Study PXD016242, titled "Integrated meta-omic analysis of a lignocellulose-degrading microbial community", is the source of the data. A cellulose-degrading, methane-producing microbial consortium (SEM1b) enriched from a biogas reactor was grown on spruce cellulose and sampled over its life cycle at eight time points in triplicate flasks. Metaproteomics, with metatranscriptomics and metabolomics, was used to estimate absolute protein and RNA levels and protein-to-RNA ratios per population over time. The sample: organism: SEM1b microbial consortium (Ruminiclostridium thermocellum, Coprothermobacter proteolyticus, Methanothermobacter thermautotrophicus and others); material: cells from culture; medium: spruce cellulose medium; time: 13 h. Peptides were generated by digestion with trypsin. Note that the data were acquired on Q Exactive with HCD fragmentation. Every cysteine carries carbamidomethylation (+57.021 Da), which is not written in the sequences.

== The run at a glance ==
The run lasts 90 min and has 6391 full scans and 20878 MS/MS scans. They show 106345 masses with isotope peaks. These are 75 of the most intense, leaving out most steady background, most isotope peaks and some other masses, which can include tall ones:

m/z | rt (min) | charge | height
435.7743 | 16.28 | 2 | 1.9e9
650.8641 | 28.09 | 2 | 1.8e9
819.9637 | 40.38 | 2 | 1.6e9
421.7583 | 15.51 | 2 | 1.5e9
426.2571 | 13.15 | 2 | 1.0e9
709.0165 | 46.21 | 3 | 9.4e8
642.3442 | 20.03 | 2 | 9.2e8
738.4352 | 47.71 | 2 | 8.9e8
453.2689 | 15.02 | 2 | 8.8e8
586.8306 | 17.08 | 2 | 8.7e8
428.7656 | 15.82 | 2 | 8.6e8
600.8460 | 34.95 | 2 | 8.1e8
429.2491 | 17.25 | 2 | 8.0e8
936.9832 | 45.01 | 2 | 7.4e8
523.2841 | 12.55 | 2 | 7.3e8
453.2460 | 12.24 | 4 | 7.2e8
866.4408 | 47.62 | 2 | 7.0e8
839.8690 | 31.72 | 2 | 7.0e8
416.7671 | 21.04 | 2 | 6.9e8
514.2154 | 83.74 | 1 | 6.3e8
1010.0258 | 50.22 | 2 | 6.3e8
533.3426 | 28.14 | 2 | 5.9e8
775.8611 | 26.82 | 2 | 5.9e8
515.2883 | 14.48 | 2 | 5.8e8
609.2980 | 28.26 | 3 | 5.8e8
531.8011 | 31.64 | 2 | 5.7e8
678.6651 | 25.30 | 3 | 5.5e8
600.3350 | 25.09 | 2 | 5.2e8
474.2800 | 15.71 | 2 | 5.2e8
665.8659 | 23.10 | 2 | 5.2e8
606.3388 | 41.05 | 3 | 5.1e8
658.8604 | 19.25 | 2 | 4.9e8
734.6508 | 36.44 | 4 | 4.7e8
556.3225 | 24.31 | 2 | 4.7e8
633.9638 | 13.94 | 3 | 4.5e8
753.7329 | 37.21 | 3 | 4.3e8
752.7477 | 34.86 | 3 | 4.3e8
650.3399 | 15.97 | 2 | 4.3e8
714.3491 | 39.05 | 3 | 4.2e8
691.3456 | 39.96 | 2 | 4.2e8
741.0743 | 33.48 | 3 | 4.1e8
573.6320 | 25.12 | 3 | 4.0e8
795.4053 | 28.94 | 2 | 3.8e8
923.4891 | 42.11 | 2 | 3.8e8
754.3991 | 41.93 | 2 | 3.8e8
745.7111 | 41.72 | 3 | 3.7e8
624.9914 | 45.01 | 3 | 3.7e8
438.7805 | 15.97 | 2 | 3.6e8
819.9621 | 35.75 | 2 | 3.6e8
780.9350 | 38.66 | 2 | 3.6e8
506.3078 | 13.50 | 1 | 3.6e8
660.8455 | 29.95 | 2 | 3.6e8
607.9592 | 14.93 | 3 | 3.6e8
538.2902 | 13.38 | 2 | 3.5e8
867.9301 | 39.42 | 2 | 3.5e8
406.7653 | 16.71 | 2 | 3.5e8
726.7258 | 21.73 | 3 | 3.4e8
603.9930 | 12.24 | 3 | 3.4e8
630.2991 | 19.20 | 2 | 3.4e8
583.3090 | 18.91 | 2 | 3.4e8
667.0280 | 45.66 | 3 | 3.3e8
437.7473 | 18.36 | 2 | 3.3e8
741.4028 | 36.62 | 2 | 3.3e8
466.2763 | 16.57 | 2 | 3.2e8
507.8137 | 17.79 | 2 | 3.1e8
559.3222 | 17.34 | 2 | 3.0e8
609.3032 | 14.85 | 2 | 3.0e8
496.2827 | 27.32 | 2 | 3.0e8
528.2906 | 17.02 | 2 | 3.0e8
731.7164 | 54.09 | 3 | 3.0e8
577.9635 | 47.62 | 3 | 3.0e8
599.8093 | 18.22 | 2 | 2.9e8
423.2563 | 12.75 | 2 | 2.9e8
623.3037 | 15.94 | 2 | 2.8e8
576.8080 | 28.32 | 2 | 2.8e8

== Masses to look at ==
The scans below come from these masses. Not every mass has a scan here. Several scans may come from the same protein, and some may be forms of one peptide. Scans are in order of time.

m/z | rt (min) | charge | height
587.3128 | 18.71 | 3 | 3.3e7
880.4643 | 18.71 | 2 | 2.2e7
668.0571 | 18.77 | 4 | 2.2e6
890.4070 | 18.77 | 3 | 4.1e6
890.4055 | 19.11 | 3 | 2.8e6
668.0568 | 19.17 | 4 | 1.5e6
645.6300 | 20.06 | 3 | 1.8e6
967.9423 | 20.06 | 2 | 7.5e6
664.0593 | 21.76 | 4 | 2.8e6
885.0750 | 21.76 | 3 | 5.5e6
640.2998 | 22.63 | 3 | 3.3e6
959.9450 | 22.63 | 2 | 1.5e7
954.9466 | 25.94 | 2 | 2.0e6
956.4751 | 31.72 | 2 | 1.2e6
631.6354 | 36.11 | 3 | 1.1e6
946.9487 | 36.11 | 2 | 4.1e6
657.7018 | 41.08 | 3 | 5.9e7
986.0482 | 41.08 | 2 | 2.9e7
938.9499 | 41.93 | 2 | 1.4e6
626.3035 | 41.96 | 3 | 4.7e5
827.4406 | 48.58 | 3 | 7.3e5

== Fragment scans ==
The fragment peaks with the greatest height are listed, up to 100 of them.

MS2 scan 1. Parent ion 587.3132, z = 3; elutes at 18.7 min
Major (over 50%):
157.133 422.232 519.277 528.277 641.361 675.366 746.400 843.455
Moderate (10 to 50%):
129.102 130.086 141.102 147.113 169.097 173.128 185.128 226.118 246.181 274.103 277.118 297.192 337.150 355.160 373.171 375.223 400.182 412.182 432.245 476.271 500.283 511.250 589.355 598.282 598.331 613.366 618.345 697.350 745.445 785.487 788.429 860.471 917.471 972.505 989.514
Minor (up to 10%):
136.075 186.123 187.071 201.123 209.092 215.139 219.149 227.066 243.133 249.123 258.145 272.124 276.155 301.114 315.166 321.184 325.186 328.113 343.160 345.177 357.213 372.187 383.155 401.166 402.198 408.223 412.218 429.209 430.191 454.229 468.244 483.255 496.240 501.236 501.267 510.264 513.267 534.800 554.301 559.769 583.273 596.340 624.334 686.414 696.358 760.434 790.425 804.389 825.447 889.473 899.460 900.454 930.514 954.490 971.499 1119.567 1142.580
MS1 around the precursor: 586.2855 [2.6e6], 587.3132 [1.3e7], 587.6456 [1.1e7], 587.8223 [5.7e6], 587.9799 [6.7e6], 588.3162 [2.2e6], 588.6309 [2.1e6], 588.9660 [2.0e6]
Leading candidate: KGENVIFEPAGVSGEVK 0.99
Fragment annotation: 129.102 is y_1-18, 130.086 is y_1-17, 147.113 is y_1, 169.097 is b_2-17, 186.123 is b_2, 187.071 is int GE, 226.118 is int PAG, 246.181 is y_2, 249.123 is int FE-28, 274.103 is int SGE, 277.118 is int FE, 301.114 is int GEN, 315.166 is b_3, 321.184 is b_6^2, 325.186 is int PAGV, 343.160 is int ENV, 355.160 is int EPAG, 357.213 is y_3-18, 373.171 is int VSGE, 375.223 is y_3, 400.182 is int GENV, 412.182 is b_4-17, 412.218 is int PAGVS, 422.232 is y_9^2, 429.209 is b_4, 432.245 is y_4, 500.283 is a_5, 501.267 is y_5-18, 510.264 is b_5-18, 511.250 is b_5-17, 519.277 is y_5, 528.277 is b_5, 613.366 is a_6, 618.345 is y_6, 624.334 is b_6-17, 641.361 is b_6, 675.366 is y_7, 746.400 is y_8, 760.434 is a_7, 788.429 is b_7, 825.447 is y_9-18, 843.455 is y_9, 889.473 is a_8, 899.460 is b_8-18, 917.471 is b_8, 954.490 is y_10-18, 972.505 is y_10, 1119.567 is y_11, 1142.580 is b_11

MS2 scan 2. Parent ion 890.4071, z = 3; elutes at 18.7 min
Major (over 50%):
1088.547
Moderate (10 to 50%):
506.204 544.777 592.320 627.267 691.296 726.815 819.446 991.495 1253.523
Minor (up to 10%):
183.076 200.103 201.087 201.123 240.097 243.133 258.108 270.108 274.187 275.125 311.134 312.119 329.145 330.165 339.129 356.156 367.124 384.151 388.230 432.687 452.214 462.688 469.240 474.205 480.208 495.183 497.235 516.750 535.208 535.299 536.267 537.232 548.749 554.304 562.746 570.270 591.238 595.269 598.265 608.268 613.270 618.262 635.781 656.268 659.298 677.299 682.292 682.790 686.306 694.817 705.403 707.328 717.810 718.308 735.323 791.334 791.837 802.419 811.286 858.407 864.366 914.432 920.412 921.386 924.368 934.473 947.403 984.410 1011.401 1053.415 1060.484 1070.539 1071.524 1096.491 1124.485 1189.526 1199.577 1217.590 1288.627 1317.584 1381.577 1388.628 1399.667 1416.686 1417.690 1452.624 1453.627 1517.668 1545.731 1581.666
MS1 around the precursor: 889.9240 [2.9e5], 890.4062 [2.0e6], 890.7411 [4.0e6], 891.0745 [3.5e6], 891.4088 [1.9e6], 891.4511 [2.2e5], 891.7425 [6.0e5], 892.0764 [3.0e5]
Leading candidate: SIEMHHEM[+15.9949]IEQAEPGDNIGFNVR 0.99
Fragment annotation: 183.076 is int AE-18, 200.103 is int QA, 201.087 is int AE, 201.123 is b_2, 240.097 is int EQ-18, 243.133 is int IE, 258.108 is int EQ, 270.108 is int PGD, 274.187 is y_2, 275.125 is int HH, 311.134 is int EQA-18, 329.145 is int EQA, 330.165 is b_3, 384.151 is int PGDN, 388.230 is y_3, 432.687 is b_7^2, 497.235 is int PGDNI, 506.204 is b_8^2, 535.208 is int EMHH, 535.299 is y_4, 536.267 is y_10-17^2, 544.777 is y_10^2, 562.746 is b_9^2, 570.270 is a_5, 592.320 is y_5, 598.265 is b_5, 618.262 is b_10-18^2, 627.267 is b_10^2, 682.292 is b_11-18^2, 682.790 is b_11-18^2 iso1, 691.296 is b_11^2, 705.403 is y_6, 707.328 is a_6, 717.810 is b_12-18^2, 718.308 is b_12-17^2, 726.815 is b_12^2, 735.323 is b_6, 791.334 is b_13^2, 791.837 is b_13^2 iso1, 802.419 is y_7-17, 819.446 is y_7, 864.366 is b_7, 934.473 is y_8, 947.403 is b_8-64, 991.495 is y_9, 1011.401 is b_8, 1060.484 is b_9-64, 1070.539 is y_10-18, 1071.524 is y_10-17, 1088.547 is y_10, 1096.491 is y_19-17^2, 1124.485 is b_9, 1189.526 is b_10-64, 1199.577 is y_11-18, 1217.590 is y_11, 1253.523 is b_10, 1288.627 is y_12, 1317.584 is b_11-64, 1381.577 is b_11, 1388.628 is b_12-64, 1399.667 is y_13-17, 1416.686 is y_13, 1417.690 is y_13 iso1, 1452.624 is b_12, 1453.627 is b_12 iso1, 1517.668 is b_13-64, 1545.731 is y_14, 1581.666 is b_13

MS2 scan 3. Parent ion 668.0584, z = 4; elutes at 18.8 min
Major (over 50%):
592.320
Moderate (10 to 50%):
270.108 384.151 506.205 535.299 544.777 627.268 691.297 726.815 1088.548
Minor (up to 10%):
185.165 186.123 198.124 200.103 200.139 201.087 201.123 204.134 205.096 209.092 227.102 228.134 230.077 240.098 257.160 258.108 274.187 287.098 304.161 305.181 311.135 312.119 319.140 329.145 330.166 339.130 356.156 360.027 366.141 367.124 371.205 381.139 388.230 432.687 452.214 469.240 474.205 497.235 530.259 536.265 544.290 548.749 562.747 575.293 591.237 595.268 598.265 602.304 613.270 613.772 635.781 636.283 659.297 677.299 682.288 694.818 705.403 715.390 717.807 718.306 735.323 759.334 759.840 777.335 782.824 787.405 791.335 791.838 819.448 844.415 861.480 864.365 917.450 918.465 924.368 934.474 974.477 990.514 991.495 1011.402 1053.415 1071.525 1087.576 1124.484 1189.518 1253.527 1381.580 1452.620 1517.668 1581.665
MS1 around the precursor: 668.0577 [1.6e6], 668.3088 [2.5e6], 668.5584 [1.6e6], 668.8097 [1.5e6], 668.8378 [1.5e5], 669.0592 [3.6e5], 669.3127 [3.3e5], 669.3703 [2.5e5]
Same neutral mass as scan 2, at another charge and at about the same time. Shared peaks include that scan's y_4, y_5, y_6, y_7, y_8, y_9, y_10 and y_10^2.
Leading candidate: SIEMHHEM[+15.9949]IEQAEPGDNIGFNVR 0.99
Fragment annotation: 200.103 is int QA, 200.139 is int NI-28, 201.087 is int AE, 201.123 is b_2, 205.096 is int GF, 209.092 is int EP-18, 227.102 is int EP, 228.134 is int NI, 230.077 is int DN, 240.098 is int EQ-18, 257.160 is y_2-17, 258.108 is int EQ, 270.108 is int PGD, 274.187 is y_2, 287.098 is int GDN, 311.135 is int EQA-18, 319.140 is int GFN, 329.145 is int EQA, 330.166 is b_3, 371.205 is y_3-17, 384.151 is int PGDN, 388.230 is y_3, 432.687 is b_7^2, 497.235 is int PGDNI, 506.205 is b_8^2, 535.299 is y_4, 536.265 is y_10-17^2, 544.777 is y_10^2, 562.747 is b_9^2, 575.293 is y_5-17, 592.320 is y_5, 598.265 is b_5, 627.268 is b_10^2, 682.288 is b_11-18^2, 691.297 is b_11^2, 705.403 is y_6, 717.807 is b_12-18^2, 718.306 is b_12-17^2, 726.815 is b_12^2, 735.323 is b_6, 782.824 is b_13-17^2, 791.335 is b_13^2, 791.838 is b_13^2 iso1, 819.448 is y_7, 864.365 is b_7, 917.450 is y_8-17, 934.474 is y_8, 974.477 is y_9-17, 991.495 is y_9, 1011.402 is b_8, 1071.525 is y_10-17, 1088.548 is y_10, 1124.484 is b_9, 1189.518 is b_21-18^2, 1253.527 is b_10, 1381.580 is b_11, 1452.620 is b_12, 1517.668 is b_13-64, 1581.665 is b_13

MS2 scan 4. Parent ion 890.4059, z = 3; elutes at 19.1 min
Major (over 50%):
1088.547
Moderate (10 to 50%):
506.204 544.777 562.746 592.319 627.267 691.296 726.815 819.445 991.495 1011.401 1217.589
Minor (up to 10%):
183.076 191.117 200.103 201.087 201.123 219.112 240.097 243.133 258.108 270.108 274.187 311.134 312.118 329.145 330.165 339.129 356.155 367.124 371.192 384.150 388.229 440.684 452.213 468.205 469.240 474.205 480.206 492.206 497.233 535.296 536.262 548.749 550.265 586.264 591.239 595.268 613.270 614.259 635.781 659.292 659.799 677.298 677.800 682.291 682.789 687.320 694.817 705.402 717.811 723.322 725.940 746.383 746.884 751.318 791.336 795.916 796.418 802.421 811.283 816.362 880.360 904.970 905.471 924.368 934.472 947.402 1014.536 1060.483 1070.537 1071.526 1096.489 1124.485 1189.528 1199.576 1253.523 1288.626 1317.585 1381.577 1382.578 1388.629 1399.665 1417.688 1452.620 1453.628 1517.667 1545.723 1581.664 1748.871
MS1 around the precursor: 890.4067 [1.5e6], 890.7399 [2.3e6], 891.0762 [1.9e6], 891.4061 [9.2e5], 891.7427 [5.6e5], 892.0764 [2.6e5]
The same precursor as scan 2 and at about the same time. A modification may sit on another residue here, which would move the fragments between the two sites. The peaks in common include scan 2's y_7, y_8, y_9, y_10, y_10^2, y_11, y_12 and y_14.
Leading candidate: SIEM[+15.9949]HHEMIEQAEPGDNIGFNVR 0.99
Fragment annotation: 183.076 is int AE-18, 200.103 is int QA, 201.087 is int AE, 201.123 is b_2, 240.097 is int EQ-18, 243.133 is int IE, 258.108 is int EQ, 270.108 is int PGD, 274.187 is y_2, 311.134 is int EQA-18, 329.145 is int EQA, 330.165 is b_3, 371.192 is int IEQ, 384.150 is int PGDN, 388.229 is y_3, 440.684 is b_7^2, 497.233 is int PGDNI, 506.204 is b_8^2, 535.296 is y_4, 536.262 is y_10-17^2, 544.777 is y_10^2, 550.265 is b_5-64, 562.746 is b_9^2, 586.264 is a_5, 592.319 is y_5, 614.259 is b_5, 627.267 is b_10^2, 682.291 is b_11-18^2, 682.789 is b_11-17^2, 687.320 is b_6-64, 691.296 is b_11^2, 705.402 is y_6, 717.811 is b_12-18^2, 723.322 is a_6, 726.815 is b_12^2, 751.318 is b_6, 791.336 is b_13^2, 802.421 is y_7-17, 816.362 is b_7-64, 819.445 is y_7, 880.360 is b_7, 934.472 is y_8, 947.402 is b_8-64, 991.495 is y_9, 1011.401 is b_8, 1060.483 is b_9-64, 1070.537 is y_10-18, 1071.526 is y_10-17, 1088.547 is y_10, 1096.489 is a_9, 1124.485 is b_9, 1189.528 is b_10-64, 1199.576 is y_11-18, 1217.589 is y_11, 1253.523 is b_10, 1288.626 is y_12, 1317.585 is b_11-64, 1381.577 is b_11, 1382.578 is b_11 iso1, 1388.629 is b_12-64, 1399.665 is y_13-17, 1452.620 is b_12, 1453.628 is b_12 iso1, 1517.667 is b_13-64, 1545.723 is y_14, 1581.664 is b_13

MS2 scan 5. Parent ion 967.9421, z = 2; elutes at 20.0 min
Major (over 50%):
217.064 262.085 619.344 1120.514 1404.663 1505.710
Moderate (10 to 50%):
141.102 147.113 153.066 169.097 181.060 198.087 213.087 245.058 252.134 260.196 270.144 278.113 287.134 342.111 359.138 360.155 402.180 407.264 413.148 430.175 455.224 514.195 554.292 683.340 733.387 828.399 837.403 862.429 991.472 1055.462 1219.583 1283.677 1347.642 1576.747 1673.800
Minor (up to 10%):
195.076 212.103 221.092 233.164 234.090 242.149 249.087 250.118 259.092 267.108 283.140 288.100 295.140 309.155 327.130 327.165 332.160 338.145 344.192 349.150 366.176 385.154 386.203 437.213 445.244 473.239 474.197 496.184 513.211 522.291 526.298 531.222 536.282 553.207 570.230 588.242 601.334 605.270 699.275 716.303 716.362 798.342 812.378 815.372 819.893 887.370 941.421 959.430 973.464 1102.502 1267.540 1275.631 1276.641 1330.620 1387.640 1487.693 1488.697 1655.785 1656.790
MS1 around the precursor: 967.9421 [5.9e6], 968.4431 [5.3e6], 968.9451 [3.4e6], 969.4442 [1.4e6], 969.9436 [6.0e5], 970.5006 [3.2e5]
Leading candidate: M[+15.9949]NPATGQVEEENPDFLK 0.98
Fragment annotation: 141.102 is int PA-28, 147.113 is y_1, 169.097 is int PA, 198.087 is b_2-64, 212.103 is int NP, 213.087 is int PD, 234.090 is a_2, 245.058 is b_2-17, 252.134 is int PAT-18, 259.092 is int EE, 260.196 is y_2, 262.085 is b_2, 270.144 is int PAT, 283.140 is int NPA, 287.134 is int TGQ, 295.140 is b_3-64, 327.130 is int NPD, 327.165 is int PATG, 342.111 is b_3-17, 359.138 is b_3, 360.155 is int PDF, 366.176 is b_4-64, 386.203 is int TGQV, 402.180 is a_4, 407.264 is y_3, 413.148 is b_4-17, 430.175 is b_4, 455.224 is int PATGQ, 473.239 is int PDFL, 474.197 is int NPDF, 513.211 is b_5-18, 514.195 is b_5-17, 522.291 is y_4, 531.222 is b_5, 554.292 is int PATGQV, 570.230 is b_6-18, 588.242 is b_6, 601.334 is y_5-18, 619.344 is y_5, 699.275 is b_7-17, 716.303 is b_7, 716.362 is y_6-17, 733.387 is y_6, 798.342 is b_8-17, 815.372 is b_8, 828.399 is y_15-18^2, 837.403 is y_15^2, 862.429 is y_7, 959.430 is precursor-17^2, 973.464 is y_8-18, 991.472 is y_8, 1102.502 is y_9-18, 1120.514 is y_9, 1219.583 is y_10, 1330.620 is y_11-17, 1347.642 is y_11, 1387.640 is y_12-17, 1404.663 is y_12, 1487.693 is y_13-18, 1488.697 is y_13-18 iso1, 1505.710 is y_13, 1576.747 is y_14, 1655.785 is y_15-18, 1656.790 is y_15-18 iso1, 1673.800 is y_15

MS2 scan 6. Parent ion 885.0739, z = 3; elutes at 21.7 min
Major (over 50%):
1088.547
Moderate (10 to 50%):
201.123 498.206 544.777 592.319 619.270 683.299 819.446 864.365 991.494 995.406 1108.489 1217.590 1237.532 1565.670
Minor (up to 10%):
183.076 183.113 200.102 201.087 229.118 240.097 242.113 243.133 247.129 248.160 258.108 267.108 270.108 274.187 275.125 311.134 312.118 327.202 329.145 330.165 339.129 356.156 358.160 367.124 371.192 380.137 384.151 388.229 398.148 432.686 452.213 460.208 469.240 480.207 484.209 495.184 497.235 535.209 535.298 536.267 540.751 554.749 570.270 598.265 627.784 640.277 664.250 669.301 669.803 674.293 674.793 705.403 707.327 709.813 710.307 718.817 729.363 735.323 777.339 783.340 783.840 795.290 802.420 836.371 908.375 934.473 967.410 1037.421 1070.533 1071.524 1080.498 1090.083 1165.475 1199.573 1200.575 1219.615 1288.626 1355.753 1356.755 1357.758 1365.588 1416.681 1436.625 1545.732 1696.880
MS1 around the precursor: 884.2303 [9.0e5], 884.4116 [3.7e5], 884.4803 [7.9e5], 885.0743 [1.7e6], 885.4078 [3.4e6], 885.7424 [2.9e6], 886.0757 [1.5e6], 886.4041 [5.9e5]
Relative to scan 4, this peptide measures about 16.00 Da lighter. Shared peaks include that scan's y_7, y_8, y_9, y_10, y_10^2, y_11, y_12 and y_14. Shifted by that mass, divided by the ion's charge: that scan's b_5 to 598.265, b_6 to 735.323, b_7 to 864.365, b_7^2 to 432.686, b_8 to 995.406.
Leading candidate: SIEMHHEMIEQAEPGDNIGFNVR 0.99
Fragment annotation: 183.076 is int AE-18, 183.113 is b_2-18, 200.102 is int QA, 201.087 is int AE, 201.123 is b_2, 240.097 is int EQ-18, 243.133 is int IE, 247.129 is int HH-28, 258.108 is int EQ, 267.108 is int HE, 270.108 is int PGD, 274.187 is y_2, 275.125 is int HH, 311.134 is int EQA-18, 329.145 is int EQA, 330.165 is b_3, 371.192 is int IEQ, 380.137 is int EMH-18, 384.151 is int PGDN, 388.229 is y_3, 398.148 is int EMH, 432.686 is b_7^2, 497.235 is int PGDNI, 498.206 is b_8^2, 535.209 is int EMHH, 535.298 is y_4, 536.267 is y_10-17^2, 544.777 is y_10^2, 554.749 is b_9^2, 570.270 is a_5, 592.319 is y_5, 598.265 is b_5, 619.270 is b_10^2, 674.293 is b_11-18^2, 674.793 is b_11-18^2 iso1, 683.299 is b_11^2, 705.403 is y_6, 707.327 is a_6, 709.813 is b_12-18^2, 710.307 is b_12-17^2, 718.817 is b_12^2, 735.323 is b_6, 783.340 is b_13^2, 783.840 is b_13^2 iso1, 802.420 is y_7-17, 819.446 is y_7, 836.371 is a_7, 864.365 is b_7, 934.473 is y_8, 967.410 is a_8, 991.494 is y_9, 995.406 is b_8, 1070.533 is y_10-18, 1071.524 is y_10-17, 1080.498 is a_9, 1088.547 is y_10, 1108.489 is b_9, 1199.573 is y_11-18, 1200.575 is y_11-18 iso1, 1217.590 is y_11, 1237.532 is b_10, 1288.626 is y_12, 1365.588 is b_11, 1416.681 is y_13, 1436.625 is b_12, 1545.732 is y_14, 1565.670 is b_13

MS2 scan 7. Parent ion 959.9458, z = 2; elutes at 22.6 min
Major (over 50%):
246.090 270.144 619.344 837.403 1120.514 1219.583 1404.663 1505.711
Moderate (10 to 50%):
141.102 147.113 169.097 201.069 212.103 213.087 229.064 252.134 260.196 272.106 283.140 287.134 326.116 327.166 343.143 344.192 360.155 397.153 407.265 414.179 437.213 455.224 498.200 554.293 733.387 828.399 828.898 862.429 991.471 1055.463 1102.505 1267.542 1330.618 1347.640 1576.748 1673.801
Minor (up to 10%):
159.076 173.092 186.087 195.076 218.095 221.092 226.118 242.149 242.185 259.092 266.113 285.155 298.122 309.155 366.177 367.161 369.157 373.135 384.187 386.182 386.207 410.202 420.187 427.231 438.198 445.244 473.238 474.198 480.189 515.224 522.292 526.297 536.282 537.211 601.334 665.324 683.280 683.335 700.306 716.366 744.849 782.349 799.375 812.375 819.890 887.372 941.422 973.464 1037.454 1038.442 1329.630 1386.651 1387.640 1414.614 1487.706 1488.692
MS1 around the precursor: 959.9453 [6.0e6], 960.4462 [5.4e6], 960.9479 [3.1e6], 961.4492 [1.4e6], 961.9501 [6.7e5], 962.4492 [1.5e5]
Compared with scan 5, the neutral mass is about 15.99 Da lighter. Shared peaks include that scan's y_9, y_10, y_11, y_12, y_13, y_14, y_15 and y_15^2. Shifted by that mass: scan 5's b_2 to 246.090, b_3 to 343.143, b_4 to 414.179, b_5 to 515.224, b_7 to 700.306.
Leading candidate: MNPATGQVEEENPDFLK 0.99
Fragment annotation: 141.102 is int PA-28, 147.113 is y_1, 159.076 is int TG, 169.097 is int PA, 173.092 is int AT, 186.087 is int GQ, 212.103 is int NP, 213.087 is int PD, 218.095 is a_2, 229.064 is b_2-17, 242.185 is y_2-18, 246.090 is b_2, 252.134 is int PAT-18, 259.092 is int EE, 260.196 is y_2, 270.144 is int PAT, 283.140 is int NPA, 285.155 is int GQV, 287.134 is int TGQ, 326.116 is b_3-17, 327.166 is int PATG, 343.143 is b_3, 360.155 is int PDF, 373.135 is int EEN, 384.187 is int NPAT, 397.153 is b_4-17, 407.265 is y_3, 414.179 is b_4, 455.224 is int PATGQ, 473.238 is int PDFL, 474.198 is int NPDF, 498.200 is b_5-17, 515.224 is b_5, 522.292 is y_4, 554.293 is int PATGQV, 601.334 is y_5-18, 619.344 is y_5, 665.324 is y_11-18^2, 683.280 is b_7-17, 700.306 is b_7, 716.366 is y_6-17, 733.387 is y_6, 744.849 is y_13-17^2, 782.349 is b_8-17, 799.375 is b_8, 828.399 is y_15-18^2, 828.898 is y_15-17^2, 837.403 is y_15^2, 862.429 is y_7, 973.464 is y_8-18, 991.471 is y_8, 1102.505 is y_9-18, 1120.514 is y_9, 1219.583 is y_10, 1329.630 is y_11-18, 1330.618 is y_11-17, 1347.640 is y_11, 1386.651 is y_12-18, 1387.640 is y_12-17, 1404.663 is y_12, 1487.706 is y_13-18, 1488.692 is y_13-17, 1505.711 is y_13, 1576.748 is y_14, 1673.801 is y_15

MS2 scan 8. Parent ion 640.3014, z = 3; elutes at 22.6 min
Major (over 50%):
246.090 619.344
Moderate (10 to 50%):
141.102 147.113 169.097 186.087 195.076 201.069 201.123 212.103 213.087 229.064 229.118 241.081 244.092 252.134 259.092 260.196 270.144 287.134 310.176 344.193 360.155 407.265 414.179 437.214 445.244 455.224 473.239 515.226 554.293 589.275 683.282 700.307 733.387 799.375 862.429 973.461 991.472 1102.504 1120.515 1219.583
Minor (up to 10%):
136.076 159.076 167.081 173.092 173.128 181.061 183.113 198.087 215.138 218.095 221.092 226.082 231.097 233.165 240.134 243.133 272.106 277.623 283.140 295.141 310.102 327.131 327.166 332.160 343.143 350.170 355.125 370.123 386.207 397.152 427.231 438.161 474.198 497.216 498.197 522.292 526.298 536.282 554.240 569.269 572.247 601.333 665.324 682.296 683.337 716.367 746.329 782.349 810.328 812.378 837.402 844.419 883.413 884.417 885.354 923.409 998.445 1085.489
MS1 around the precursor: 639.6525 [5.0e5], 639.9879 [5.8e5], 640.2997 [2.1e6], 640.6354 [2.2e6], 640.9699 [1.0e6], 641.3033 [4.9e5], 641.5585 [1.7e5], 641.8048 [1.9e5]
The same neutral mass as scan 7, in a different charge state and at about the same time. Recurring here: scan 7's y_4, y_5, y_6, y_7, y_8, y_9, y_10 and y_15^2.
Leading candidate: MNPATGQVEEENPDFLK 0.99
Fragment annotation: 141.102 is int PA-28, 147.113 is y_1, 159.076 is int TG, 169.097 is int PA, 173.092 is int AT, 186.087 is int GQ, 201.123 is int VE-28, 212.103 is int NP, 213.087 is int PD, 218.095 is a_2, 226.082 is int EN-18, 229.064 is b_2-17, 229.118 is int VE, 231.097 is int EE-28, 241.081 is int EE-18, 244.092 is int EN, 246.090 is b_2, 252.134 is int PAT-18, 259.092 is int EE, 260.196 is y_2, 270.144 is int PAT, 283.140 is int NPA, 287.134 is int TGQ, 310.176 is y_5^2, 327.131 is int NPD, 327.166 is int PATG, 343.143 is b_3, 360.155 is int PDF, 397.152 is b_4-17, 407.265 is y_3, 414.179 is b_4, 455.224 is int PATGQ, 473.239 is int PDFL, 474.198 is int NPDF, 497.216 is b_5-18, 498.197 is b_5-17, 515.226 is b_5, 522.292 is y_4, 554.240 is b_6-18, 554.293 is int PATGQV, 572.247 is b_6, 601.333 is y_5-18, 619.344 is y_5, 665.324 is y_11-18^2, 682.296 is b_7-18, 683.282 is b_7-17, 700.307 is b_7, 716.367 is y_6-17, 733.387 is y_6, 782.349 is b_8-17, 799.375 is b_8, 837.402 is y_15^2, 844.419 is y_7-18, 862.429 is y_7, 973.461 is y_8-18, 991.472 is y_8, 1102.504 is y_9-18, 1120.515 is y_9, 1219.583 is y_10

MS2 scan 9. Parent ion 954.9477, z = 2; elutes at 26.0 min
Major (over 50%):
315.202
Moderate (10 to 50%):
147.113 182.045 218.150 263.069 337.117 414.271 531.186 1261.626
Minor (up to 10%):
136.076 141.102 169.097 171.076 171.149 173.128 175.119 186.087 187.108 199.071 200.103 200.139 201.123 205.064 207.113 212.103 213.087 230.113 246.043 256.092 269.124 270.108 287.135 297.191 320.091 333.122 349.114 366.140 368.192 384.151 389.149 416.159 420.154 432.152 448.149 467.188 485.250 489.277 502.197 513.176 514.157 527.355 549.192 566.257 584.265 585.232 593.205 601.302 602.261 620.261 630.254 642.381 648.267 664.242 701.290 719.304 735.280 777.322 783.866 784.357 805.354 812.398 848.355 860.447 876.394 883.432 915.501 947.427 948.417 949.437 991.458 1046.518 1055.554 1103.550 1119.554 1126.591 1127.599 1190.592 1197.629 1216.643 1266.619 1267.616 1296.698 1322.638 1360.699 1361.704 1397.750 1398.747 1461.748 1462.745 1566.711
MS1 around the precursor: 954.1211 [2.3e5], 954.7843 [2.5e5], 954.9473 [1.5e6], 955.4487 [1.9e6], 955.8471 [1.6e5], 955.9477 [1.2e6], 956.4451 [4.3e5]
Leading candidate: DM[+15.9949]GQTVAAGM[+15.9949]CIDLVPAK 0.99
Fragment annotation: 141.102 is int PA-28, 147.113 is y_1, 169.097 is int PA, 186.087 is int GQ, 199.071 is b_2-64, 200.103 is int AAG, 200.139 is y_2-18, 201.123 is y_2-17, 205.064 is int M[+15.9949]G, 212.103 is int QT-18, 218.150 is y_2, 230.113 is int QT, 256.092 is b_3-64, 263.069 is b_2, 269.124 is int GQT-18, 287.135 is int GQT, 297.191 is y_3-18, 315.202 is y_3, 320.091 is b_3, 333.122 is int M[+15.9949]GQ, 384.151 is b_4-64, 389.149 is int CID, 414.271 is y_4, 420.154 is a_4, 448.149 is b_4, 527.355 is y_5, 531.186 is b_5-18, 549.192 is b_5, 584.265 is b_6-64, 630.254 is b_6-18, 642.381 is y_6, 648.267 is b_6, 701.290 is b_7-18, 719.304 is b_7, 915.501 is y_8, 1055.554 is y_10-64, 1119.554 is y_10, 1126.591 is y_11-64, 1127.599 is y_11-64 iso1, 1190.592 is y_11, 1197.629 is y_12-64, 1261.626 is y_12, 1296.698 is y_13-64, 1360.699 is y_13, 1361.704 is y_13 iso1, 1397.750 is y_14-64, 1398.747 is y_14-64 iso1, 1461.748 is y_14, 1462.745 is y_14 iso1

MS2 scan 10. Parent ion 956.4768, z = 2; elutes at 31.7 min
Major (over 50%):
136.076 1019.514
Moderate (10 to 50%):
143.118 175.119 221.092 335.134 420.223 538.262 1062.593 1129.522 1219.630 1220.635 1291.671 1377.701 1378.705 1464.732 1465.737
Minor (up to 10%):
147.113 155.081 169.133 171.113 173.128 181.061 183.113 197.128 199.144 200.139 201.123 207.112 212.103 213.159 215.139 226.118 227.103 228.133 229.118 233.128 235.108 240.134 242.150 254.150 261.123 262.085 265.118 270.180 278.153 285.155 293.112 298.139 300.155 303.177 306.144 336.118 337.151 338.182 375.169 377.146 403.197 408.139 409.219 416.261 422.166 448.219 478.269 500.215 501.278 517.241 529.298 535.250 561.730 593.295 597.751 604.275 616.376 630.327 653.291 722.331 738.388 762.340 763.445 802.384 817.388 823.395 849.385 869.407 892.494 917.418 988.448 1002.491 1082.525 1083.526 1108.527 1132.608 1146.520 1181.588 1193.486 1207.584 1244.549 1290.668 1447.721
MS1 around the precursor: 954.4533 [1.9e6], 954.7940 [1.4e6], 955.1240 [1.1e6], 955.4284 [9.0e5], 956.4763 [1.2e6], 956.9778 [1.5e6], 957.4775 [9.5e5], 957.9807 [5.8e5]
Leading candidate: YGNISSASIPVGLDEAYR 0.99
Fragment annotation: 136.076 is Imm-Y, 143.118 is int GL-28, 169.133 is int PV-28, 171.113 is int GL, 173.128 is int IS-28, 175.119 is y_1, 183.113 is int IS-18, 197.128 is int PV, 200.139 is int NI-28, 201.123 is int IS, 207.112 is int AY-28, 221.092 is b_2, 228.133 is int NI, 229.118 is int LD, 235.108 is int AY, 254.150 is int PVG, 270.180 is int VGL, 285.155 is int GNI, 335.134 is b_3, 338.182 is y_2, 409.219 is y_3, 420.223 is a_4, 448.219 is b_4, 517.241 is b_5-18, 535.250 is b_5, 538.262 is y_4, 604.275 is b_6-18, 653.291 is y_5, 762.340 is b_8-18, 823.395 is y_7, 1002.491 is y_9-17, 1019.514 is y_9, 1132.608 is y_10, 1219.630 is y_11, 1220.635 is y_11 iso1, 1290.668 is y_12, 1291.671 is y_12 iso1, 1377.701 is y_13, 1378.705 is y_13 iso1, 1464.732 is y_14, 1465.737 is y_14 iso1

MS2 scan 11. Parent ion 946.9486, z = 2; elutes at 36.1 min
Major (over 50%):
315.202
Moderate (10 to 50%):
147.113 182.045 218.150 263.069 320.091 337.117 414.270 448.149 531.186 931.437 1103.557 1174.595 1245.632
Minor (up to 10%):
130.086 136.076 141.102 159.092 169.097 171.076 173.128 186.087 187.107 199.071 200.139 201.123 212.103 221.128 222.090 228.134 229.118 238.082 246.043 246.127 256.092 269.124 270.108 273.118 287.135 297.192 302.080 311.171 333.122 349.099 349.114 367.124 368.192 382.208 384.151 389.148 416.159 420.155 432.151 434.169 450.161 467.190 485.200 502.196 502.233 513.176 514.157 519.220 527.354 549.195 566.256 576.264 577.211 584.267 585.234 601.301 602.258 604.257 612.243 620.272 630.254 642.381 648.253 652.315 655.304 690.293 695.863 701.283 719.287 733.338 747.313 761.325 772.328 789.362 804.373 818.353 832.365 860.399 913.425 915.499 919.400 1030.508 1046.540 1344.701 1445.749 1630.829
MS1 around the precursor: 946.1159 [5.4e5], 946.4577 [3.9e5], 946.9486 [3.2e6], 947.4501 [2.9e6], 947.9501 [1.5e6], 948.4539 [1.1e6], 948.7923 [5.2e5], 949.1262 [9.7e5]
Compared with scan 9, this peptide measures about 16.00 Da lighter. The peaks in common include that scan's b_5, y_1, y_2, y_3, y_4, y_5, y_6 and y_8. Shifted by that mass: scan 9's y_10 to 1103.557, y_11 to 1174.595, y_12 to 1245.632, y_13 to 1344.701, y_14 to 1445.749.
Leading candidate: DM[+15.9949]GQTVAAGMCIDLVPAK 0.99
Fragment annotation: 130.086 is y_1-17, 141.102 is int PA-28, 147.113 is y_1, 169.097 is int PA, 186.087 is int GQ, 199.071 is b_2-64, 200.139 is y_2-18, 201.123 is y_2-17, 218.150 is y_2, 229.118 is int ID, 256.092 is b_3-64, 263.069 is b_2, 269.124 is int GQT-18, 287.135 is int GQT, 297.192 is y_3-18, 302.080 is b_3-18, 315.202 is y_3, 320.091 is b_3, 333.122 is int M[+15.9949]GQ, 349.099 is int GMC, 384.151 is b_4-64, 389.148 is int CID, 414.270 is y_4, 420.155 is a_4, 434.169 is int M[+15.9949]GQT, 448.149 is b_4, 485.200 is b_5-64, 502.233 is int CIDL, 527.354 is y_5, 531.186 is b_5-18, 549.195 is b_5, 584.267 is b_6-64, 630.254 is b_6-18, 642.381 is y_6, 655.304 is b_7-64, 772.328 is b_8-18, 915.499 is y_8, 1046.540 is y_9, 1103.557 is y_10, 1174.595 is y_11, 1245.632 is y_12, 1344.701 is y_13, 1445.749 is y_14, 1630.829 is y_16

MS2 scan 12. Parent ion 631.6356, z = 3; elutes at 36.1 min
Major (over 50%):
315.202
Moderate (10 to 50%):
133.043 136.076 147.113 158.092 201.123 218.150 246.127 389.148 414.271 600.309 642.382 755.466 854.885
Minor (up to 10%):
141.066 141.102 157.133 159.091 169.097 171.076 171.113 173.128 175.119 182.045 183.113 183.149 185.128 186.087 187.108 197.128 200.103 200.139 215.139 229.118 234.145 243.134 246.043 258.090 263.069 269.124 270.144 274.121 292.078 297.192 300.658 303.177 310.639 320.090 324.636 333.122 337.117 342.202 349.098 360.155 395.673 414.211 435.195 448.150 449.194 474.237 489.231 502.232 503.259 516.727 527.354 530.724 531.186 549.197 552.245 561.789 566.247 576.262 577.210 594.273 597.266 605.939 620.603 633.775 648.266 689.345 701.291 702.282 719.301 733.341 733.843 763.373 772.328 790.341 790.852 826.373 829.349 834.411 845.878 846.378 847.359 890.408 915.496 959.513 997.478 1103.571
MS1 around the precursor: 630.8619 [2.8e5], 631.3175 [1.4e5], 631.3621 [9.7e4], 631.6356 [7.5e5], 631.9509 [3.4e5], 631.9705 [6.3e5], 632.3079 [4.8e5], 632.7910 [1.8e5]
The same neutral mass as scan 11, at another charge and at about the same time. The peaks in common include scan 11's b_5, y_1, y_2, y_3, y_4, y_5, y_6 and y_8.
Leading candidate: DM[+15.9949]GQTVAAGMCIDLVPAK 0.99
Fragment annotation: 133.043 is Imm-C(cam), 141.102 is int PA-28, 147.113 is y_1, 158.092 is int GQ-28, 169.097 is int PA, 171.113 is int VA, 186.087 is int GQ, 197.128 is int VP, 200.103 is int AAG, 200.139 is y_2-18, 201.123 is y_2-17, 218.150 is y_2, 229.118 is int ID, 246.127 is int CI-28, 263.069 is b_2, 274.121 is int CI, 292.078 is int MC, 297.192 is y_3-18, 315.202 is y_3, 320.090 is b_3, 333.122 is int M[+15.9949]GQ, 342.202 is int IDL, 349.098 is int GMC, 389.148 is int CID, 414.271 is y_4, 448.150 is b_4, 502.232 is int CIDL, 527.354 is y_5, 531.186 is b_5-18, 549.197 is b_5, 642.382 is y_6, 648.266 is b_6, 701.291 is b_7-18, 702.282 is b_7-17, 719.301 is b_7, 755.466 is y_7, 772.328 is b_8-18, 790.341 is b_8, 829.349 is b_9-18, 847.359 is b_9, 915.496 is y_8

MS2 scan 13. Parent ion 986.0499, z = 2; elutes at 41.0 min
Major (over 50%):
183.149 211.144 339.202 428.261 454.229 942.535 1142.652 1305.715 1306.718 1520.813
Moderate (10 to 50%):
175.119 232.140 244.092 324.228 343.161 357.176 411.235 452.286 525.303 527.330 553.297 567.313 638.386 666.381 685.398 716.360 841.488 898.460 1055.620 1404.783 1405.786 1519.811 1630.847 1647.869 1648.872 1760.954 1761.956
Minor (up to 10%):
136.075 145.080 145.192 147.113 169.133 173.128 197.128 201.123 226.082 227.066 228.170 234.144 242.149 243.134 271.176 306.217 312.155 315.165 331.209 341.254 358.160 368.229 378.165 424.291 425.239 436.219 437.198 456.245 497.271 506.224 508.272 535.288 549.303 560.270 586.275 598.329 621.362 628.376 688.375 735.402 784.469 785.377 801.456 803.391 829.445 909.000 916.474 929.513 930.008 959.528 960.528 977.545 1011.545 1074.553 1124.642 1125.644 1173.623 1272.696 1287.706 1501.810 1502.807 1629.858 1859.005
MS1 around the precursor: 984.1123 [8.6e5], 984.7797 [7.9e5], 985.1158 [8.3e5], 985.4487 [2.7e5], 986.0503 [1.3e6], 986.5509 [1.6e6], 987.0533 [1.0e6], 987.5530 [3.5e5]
Leading candidate: IPIQDVYSITGVGTVPVGR 0.99
Fragment annotation: 136.075 is Imm-Y, 169.133 is int VP-28, 173.128 is int SI-28, 175.119 is y_1, 183.149 is a_2, 197.128 is int VP, 201.123 is int SI, 211.144 is b_2, 232.140 is y_2, 242.149 is int IQ, 244.092 is int QD, 306.217 is b_3-18, 315.165 is int TGVG, 324.228 is b_3, 331.209 is y_3, 339.202 is int PIQ, 343.161 is int QDV, 357.176 is int IQD, 378.165 is int DVY, 411.235 is y_4-17, 424.291 is a_4, 428.261 is y_4, 452.286 is b_4, 454.229 is int PIQD, 456.245 is int IQDV, 506.224 is int QDVY, 527.330 is y_5, 549.303 is b_5-18, 553.297 is int PIQDV, 567.313 is b_5, 628.376 is y_6, 638.386 is a_6, 666.381 is b_6, 685.398 is y_7, 716.360 is int PIQDVY, 784.469 is y_8, 829.445 is b_7, 841.488 is y_9, 898.460 is b_8-18, 916.474 is b_8, 929.513 is y_18^2, 930.008 is y_18^2 iso1, 942.535 is y_10, 1011.545 is b_9-18, 1055.620 is y_11, 1124.642 is y_12-18, 1125.644 is y_12-18 iso1, 1142.652 is y_12, 1287.706 is y_13-18, 1305.715 is y_13, 1306.718 is y_13 iso1, 1404.783 is y_14, 1405.786 is y_14 iso1, 1501.810 is y_15-18, 1502.807 is y_15-18 iso1, 1519.811 is y_15, 1520.813 is y_15 iso1, 1629.858 is y_16-18, 1630.847 is y_16-17, 1647.869 is y_16, 1648.872 is y_16 iso1, 1760.954 is y_17, 1761.956 is y_17 iso1

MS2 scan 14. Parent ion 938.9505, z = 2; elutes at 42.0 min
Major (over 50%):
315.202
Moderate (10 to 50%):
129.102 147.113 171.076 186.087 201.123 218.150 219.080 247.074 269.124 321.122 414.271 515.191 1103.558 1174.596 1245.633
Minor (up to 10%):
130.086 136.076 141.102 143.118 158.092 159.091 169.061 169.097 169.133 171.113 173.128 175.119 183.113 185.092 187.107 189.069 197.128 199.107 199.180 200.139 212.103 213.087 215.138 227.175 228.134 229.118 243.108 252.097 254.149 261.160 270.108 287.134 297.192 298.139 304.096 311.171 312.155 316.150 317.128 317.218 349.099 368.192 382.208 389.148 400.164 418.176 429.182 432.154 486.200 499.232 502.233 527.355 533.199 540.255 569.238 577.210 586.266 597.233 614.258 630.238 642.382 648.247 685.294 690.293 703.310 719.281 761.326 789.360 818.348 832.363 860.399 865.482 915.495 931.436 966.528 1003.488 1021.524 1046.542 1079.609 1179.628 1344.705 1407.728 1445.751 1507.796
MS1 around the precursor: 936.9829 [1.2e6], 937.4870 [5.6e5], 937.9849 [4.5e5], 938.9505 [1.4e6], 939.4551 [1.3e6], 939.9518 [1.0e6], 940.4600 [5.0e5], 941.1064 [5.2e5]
Compared with scan 11, this peptide measures about 16.00 Da lighter. Recurring here: scan 11's y_6, y_8, y_9, y_10, y_11, y_12, y_13 and y_14. Moved by the same mass: scan 11's b_2 to 247.074, b_3 to 304.096, b_4 to 432.154, b_5 to 533.199.
Leading candidate: DMGQTVAAGMCIDLVPAK 0.99
Fragment annotation: 129.102 is y_1-18, 130.086 is y_1-17, 141.102 is int PA-28, 143.118 is int VA-28, 147.113 is y_1, 158.092 is int GQ-28, 169.097 is int PA, 169.133 is int VP-28, 171.113 is int VA, 186.087 is int GQ, 189.069 is int MG, 197.128 is int VP, 200.139 is y_2-18, 201.123 is y_2-17, 218.150 is y_2, 219.080 is a_2, 229.118 is int ID, 247.074 is b_2, 269.124 is int GQT-18, 287.134 is int GQT, 297.192 is y_3-18, 304.096 is b_3, 315.202 is y_3, 317.128 is int MGQ, 349.099 is int GMC, 389.148 is int CID, 414.271 is y_4, 418.176 is int MGQT, 432.154 is b_4, 502.233 is int CIDL, 515.191 is b_5-18, 527.355 is y_5, 533.199 is b_5, 614.258 is b_6-18, 642.382 is y_6, 685.294 is b_7-18, 703.310 is b_7, 915.495 is y_8, 1046.542 is y_9, 1103.558 is y_10, 1174.596 is y_11, 1245.633 is y_12, 1344.705 is y_13, 1445.751 is y_14

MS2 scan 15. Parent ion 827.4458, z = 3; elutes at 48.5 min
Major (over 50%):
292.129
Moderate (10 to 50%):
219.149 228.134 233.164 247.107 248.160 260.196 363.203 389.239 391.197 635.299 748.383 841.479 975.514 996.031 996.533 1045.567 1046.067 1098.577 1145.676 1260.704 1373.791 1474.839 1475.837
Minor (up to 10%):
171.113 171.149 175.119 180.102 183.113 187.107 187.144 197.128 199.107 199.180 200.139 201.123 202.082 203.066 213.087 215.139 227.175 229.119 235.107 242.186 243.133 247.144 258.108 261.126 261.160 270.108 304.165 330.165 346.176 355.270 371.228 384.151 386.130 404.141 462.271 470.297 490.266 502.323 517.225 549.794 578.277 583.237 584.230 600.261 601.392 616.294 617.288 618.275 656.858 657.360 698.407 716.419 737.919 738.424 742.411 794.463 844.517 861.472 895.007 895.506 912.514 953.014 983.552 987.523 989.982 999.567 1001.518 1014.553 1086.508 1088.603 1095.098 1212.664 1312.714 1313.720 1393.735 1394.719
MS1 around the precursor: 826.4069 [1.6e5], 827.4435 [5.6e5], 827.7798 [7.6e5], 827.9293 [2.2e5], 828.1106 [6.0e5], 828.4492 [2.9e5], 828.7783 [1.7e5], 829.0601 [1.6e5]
Leading candidate: SGFVVSDSNLTIDSTLKDVIELK 0.99
Fragment annotation: 242.186 is y_2-18, 260.196 is y_2, 292.129 is b_3, 304.165 is int GFV, 330.165 is int TID, 363.203 is a_4, 371.228 is y_3-18, 389.239 is y_3, 391.197 is b_4, 404.141 is int SDSN, 462.271 is a_5, 470.297 is y_8-18^2, 490.266 is b_5, 502.323 is y_4, 601.392 is y_5, 698.407 is y_6-18, 716.419 is y_6, 737.919 is y_13^2, 738.424 is y_13^2 iso1, 794.463 is y_14^2, 844.517 is y_7, 895.007 is y_16^2, 895.506 is y_16^2 iso1, 987.523 is y_18-17^2, 996.031 is y_18^2, 996.533 is y_18^2 iso1, 1045.567 is y_19^2, 1046.067 is y_19^2 iso1, 1095.098 is y_20^2, 1145.676 is y_10, 1260.704 is y_11, 1373.791 is y_12, 1474.839 is y_13, 1475.837 is y_13 iso1

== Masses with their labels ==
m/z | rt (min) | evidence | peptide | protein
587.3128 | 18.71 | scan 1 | KGENVIFEPAGVSGEVK | tuf
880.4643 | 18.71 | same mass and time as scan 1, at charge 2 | KGENVIFEPAGVSGEVK | tuf
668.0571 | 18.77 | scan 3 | SIEMHHEM[+15.9949]IEQAEPGDNIGFNVR | tuf
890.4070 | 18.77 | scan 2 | SIEMHHEM[+15.9949]IEQAEPGDNIGFNVR | tuf
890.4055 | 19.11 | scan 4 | SIEM[+15.9949]HHEMIEQAEPGDNIGFNVR | tuf
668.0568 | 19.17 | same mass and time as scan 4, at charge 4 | SIEM[+15.9949]HHEMIEQAEPGDNIGFNVR | tuf
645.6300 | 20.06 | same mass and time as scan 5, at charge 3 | M[+15.9949]NPATGQVEEENPDFLK | tuf
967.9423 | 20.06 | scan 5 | M[+15.9949]NPATGQVEEENPDFLK | tuf
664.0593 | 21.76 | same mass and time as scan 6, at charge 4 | SIEMHHEMIEQAEPGDNIGFNVR | tuf
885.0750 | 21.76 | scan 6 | SIEMHHEMIEQAEPGDNIGFNVR | tuf
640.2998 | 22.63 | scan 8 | MNPATGQVEEENPDFLK | tuf
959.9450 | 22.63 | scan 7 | MNPATGQVEEENPDFLK | tuf
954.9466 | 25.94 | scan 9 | DM[+15.9949]GQTVAAGM[+15.9949]CIDLVPAK | tuf
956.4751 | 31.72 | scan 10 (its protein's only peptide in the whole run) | YGNISSASIPVGLDEAYR | fabH (rests on one peptide)
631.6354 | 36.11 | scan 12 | DM[+15.9949]GQTVAAGMCIDLVPAK | tuf
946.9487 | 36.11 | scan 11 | DM[+15.9949]GQTVAAGMCIDLVPAK | tuf
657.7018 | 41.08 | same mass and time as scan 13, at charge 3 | IPIQDVYSITGVGTVPVGR | tuf
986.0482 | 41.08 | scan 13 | IPIQDVYSITGVGTVPVGR | tuf
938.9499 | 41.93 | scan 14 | DMGQTVAAGMCIDLVPAK | tuf
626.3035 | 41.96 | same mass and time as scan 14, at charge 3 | DMGQTVAAGMCIDLVPAK | tuf
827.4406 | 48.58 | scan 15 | SGFVVSDSNLTIDSTLKDVIELK | IMP dehydrogenase (A3DD87)

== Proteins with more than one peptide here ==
- Scans 1, 2, 3, 4, 5, 6, 7, 8, 9, 11, 12, 13 and 14: 5 peptides of Elongation factor 1-alpha (tuf, O27132, Methanothermobacter thermautotrophicus). These scans cover residues 217-235, 243-282, 347-363 and 396-413 of its 413 residues.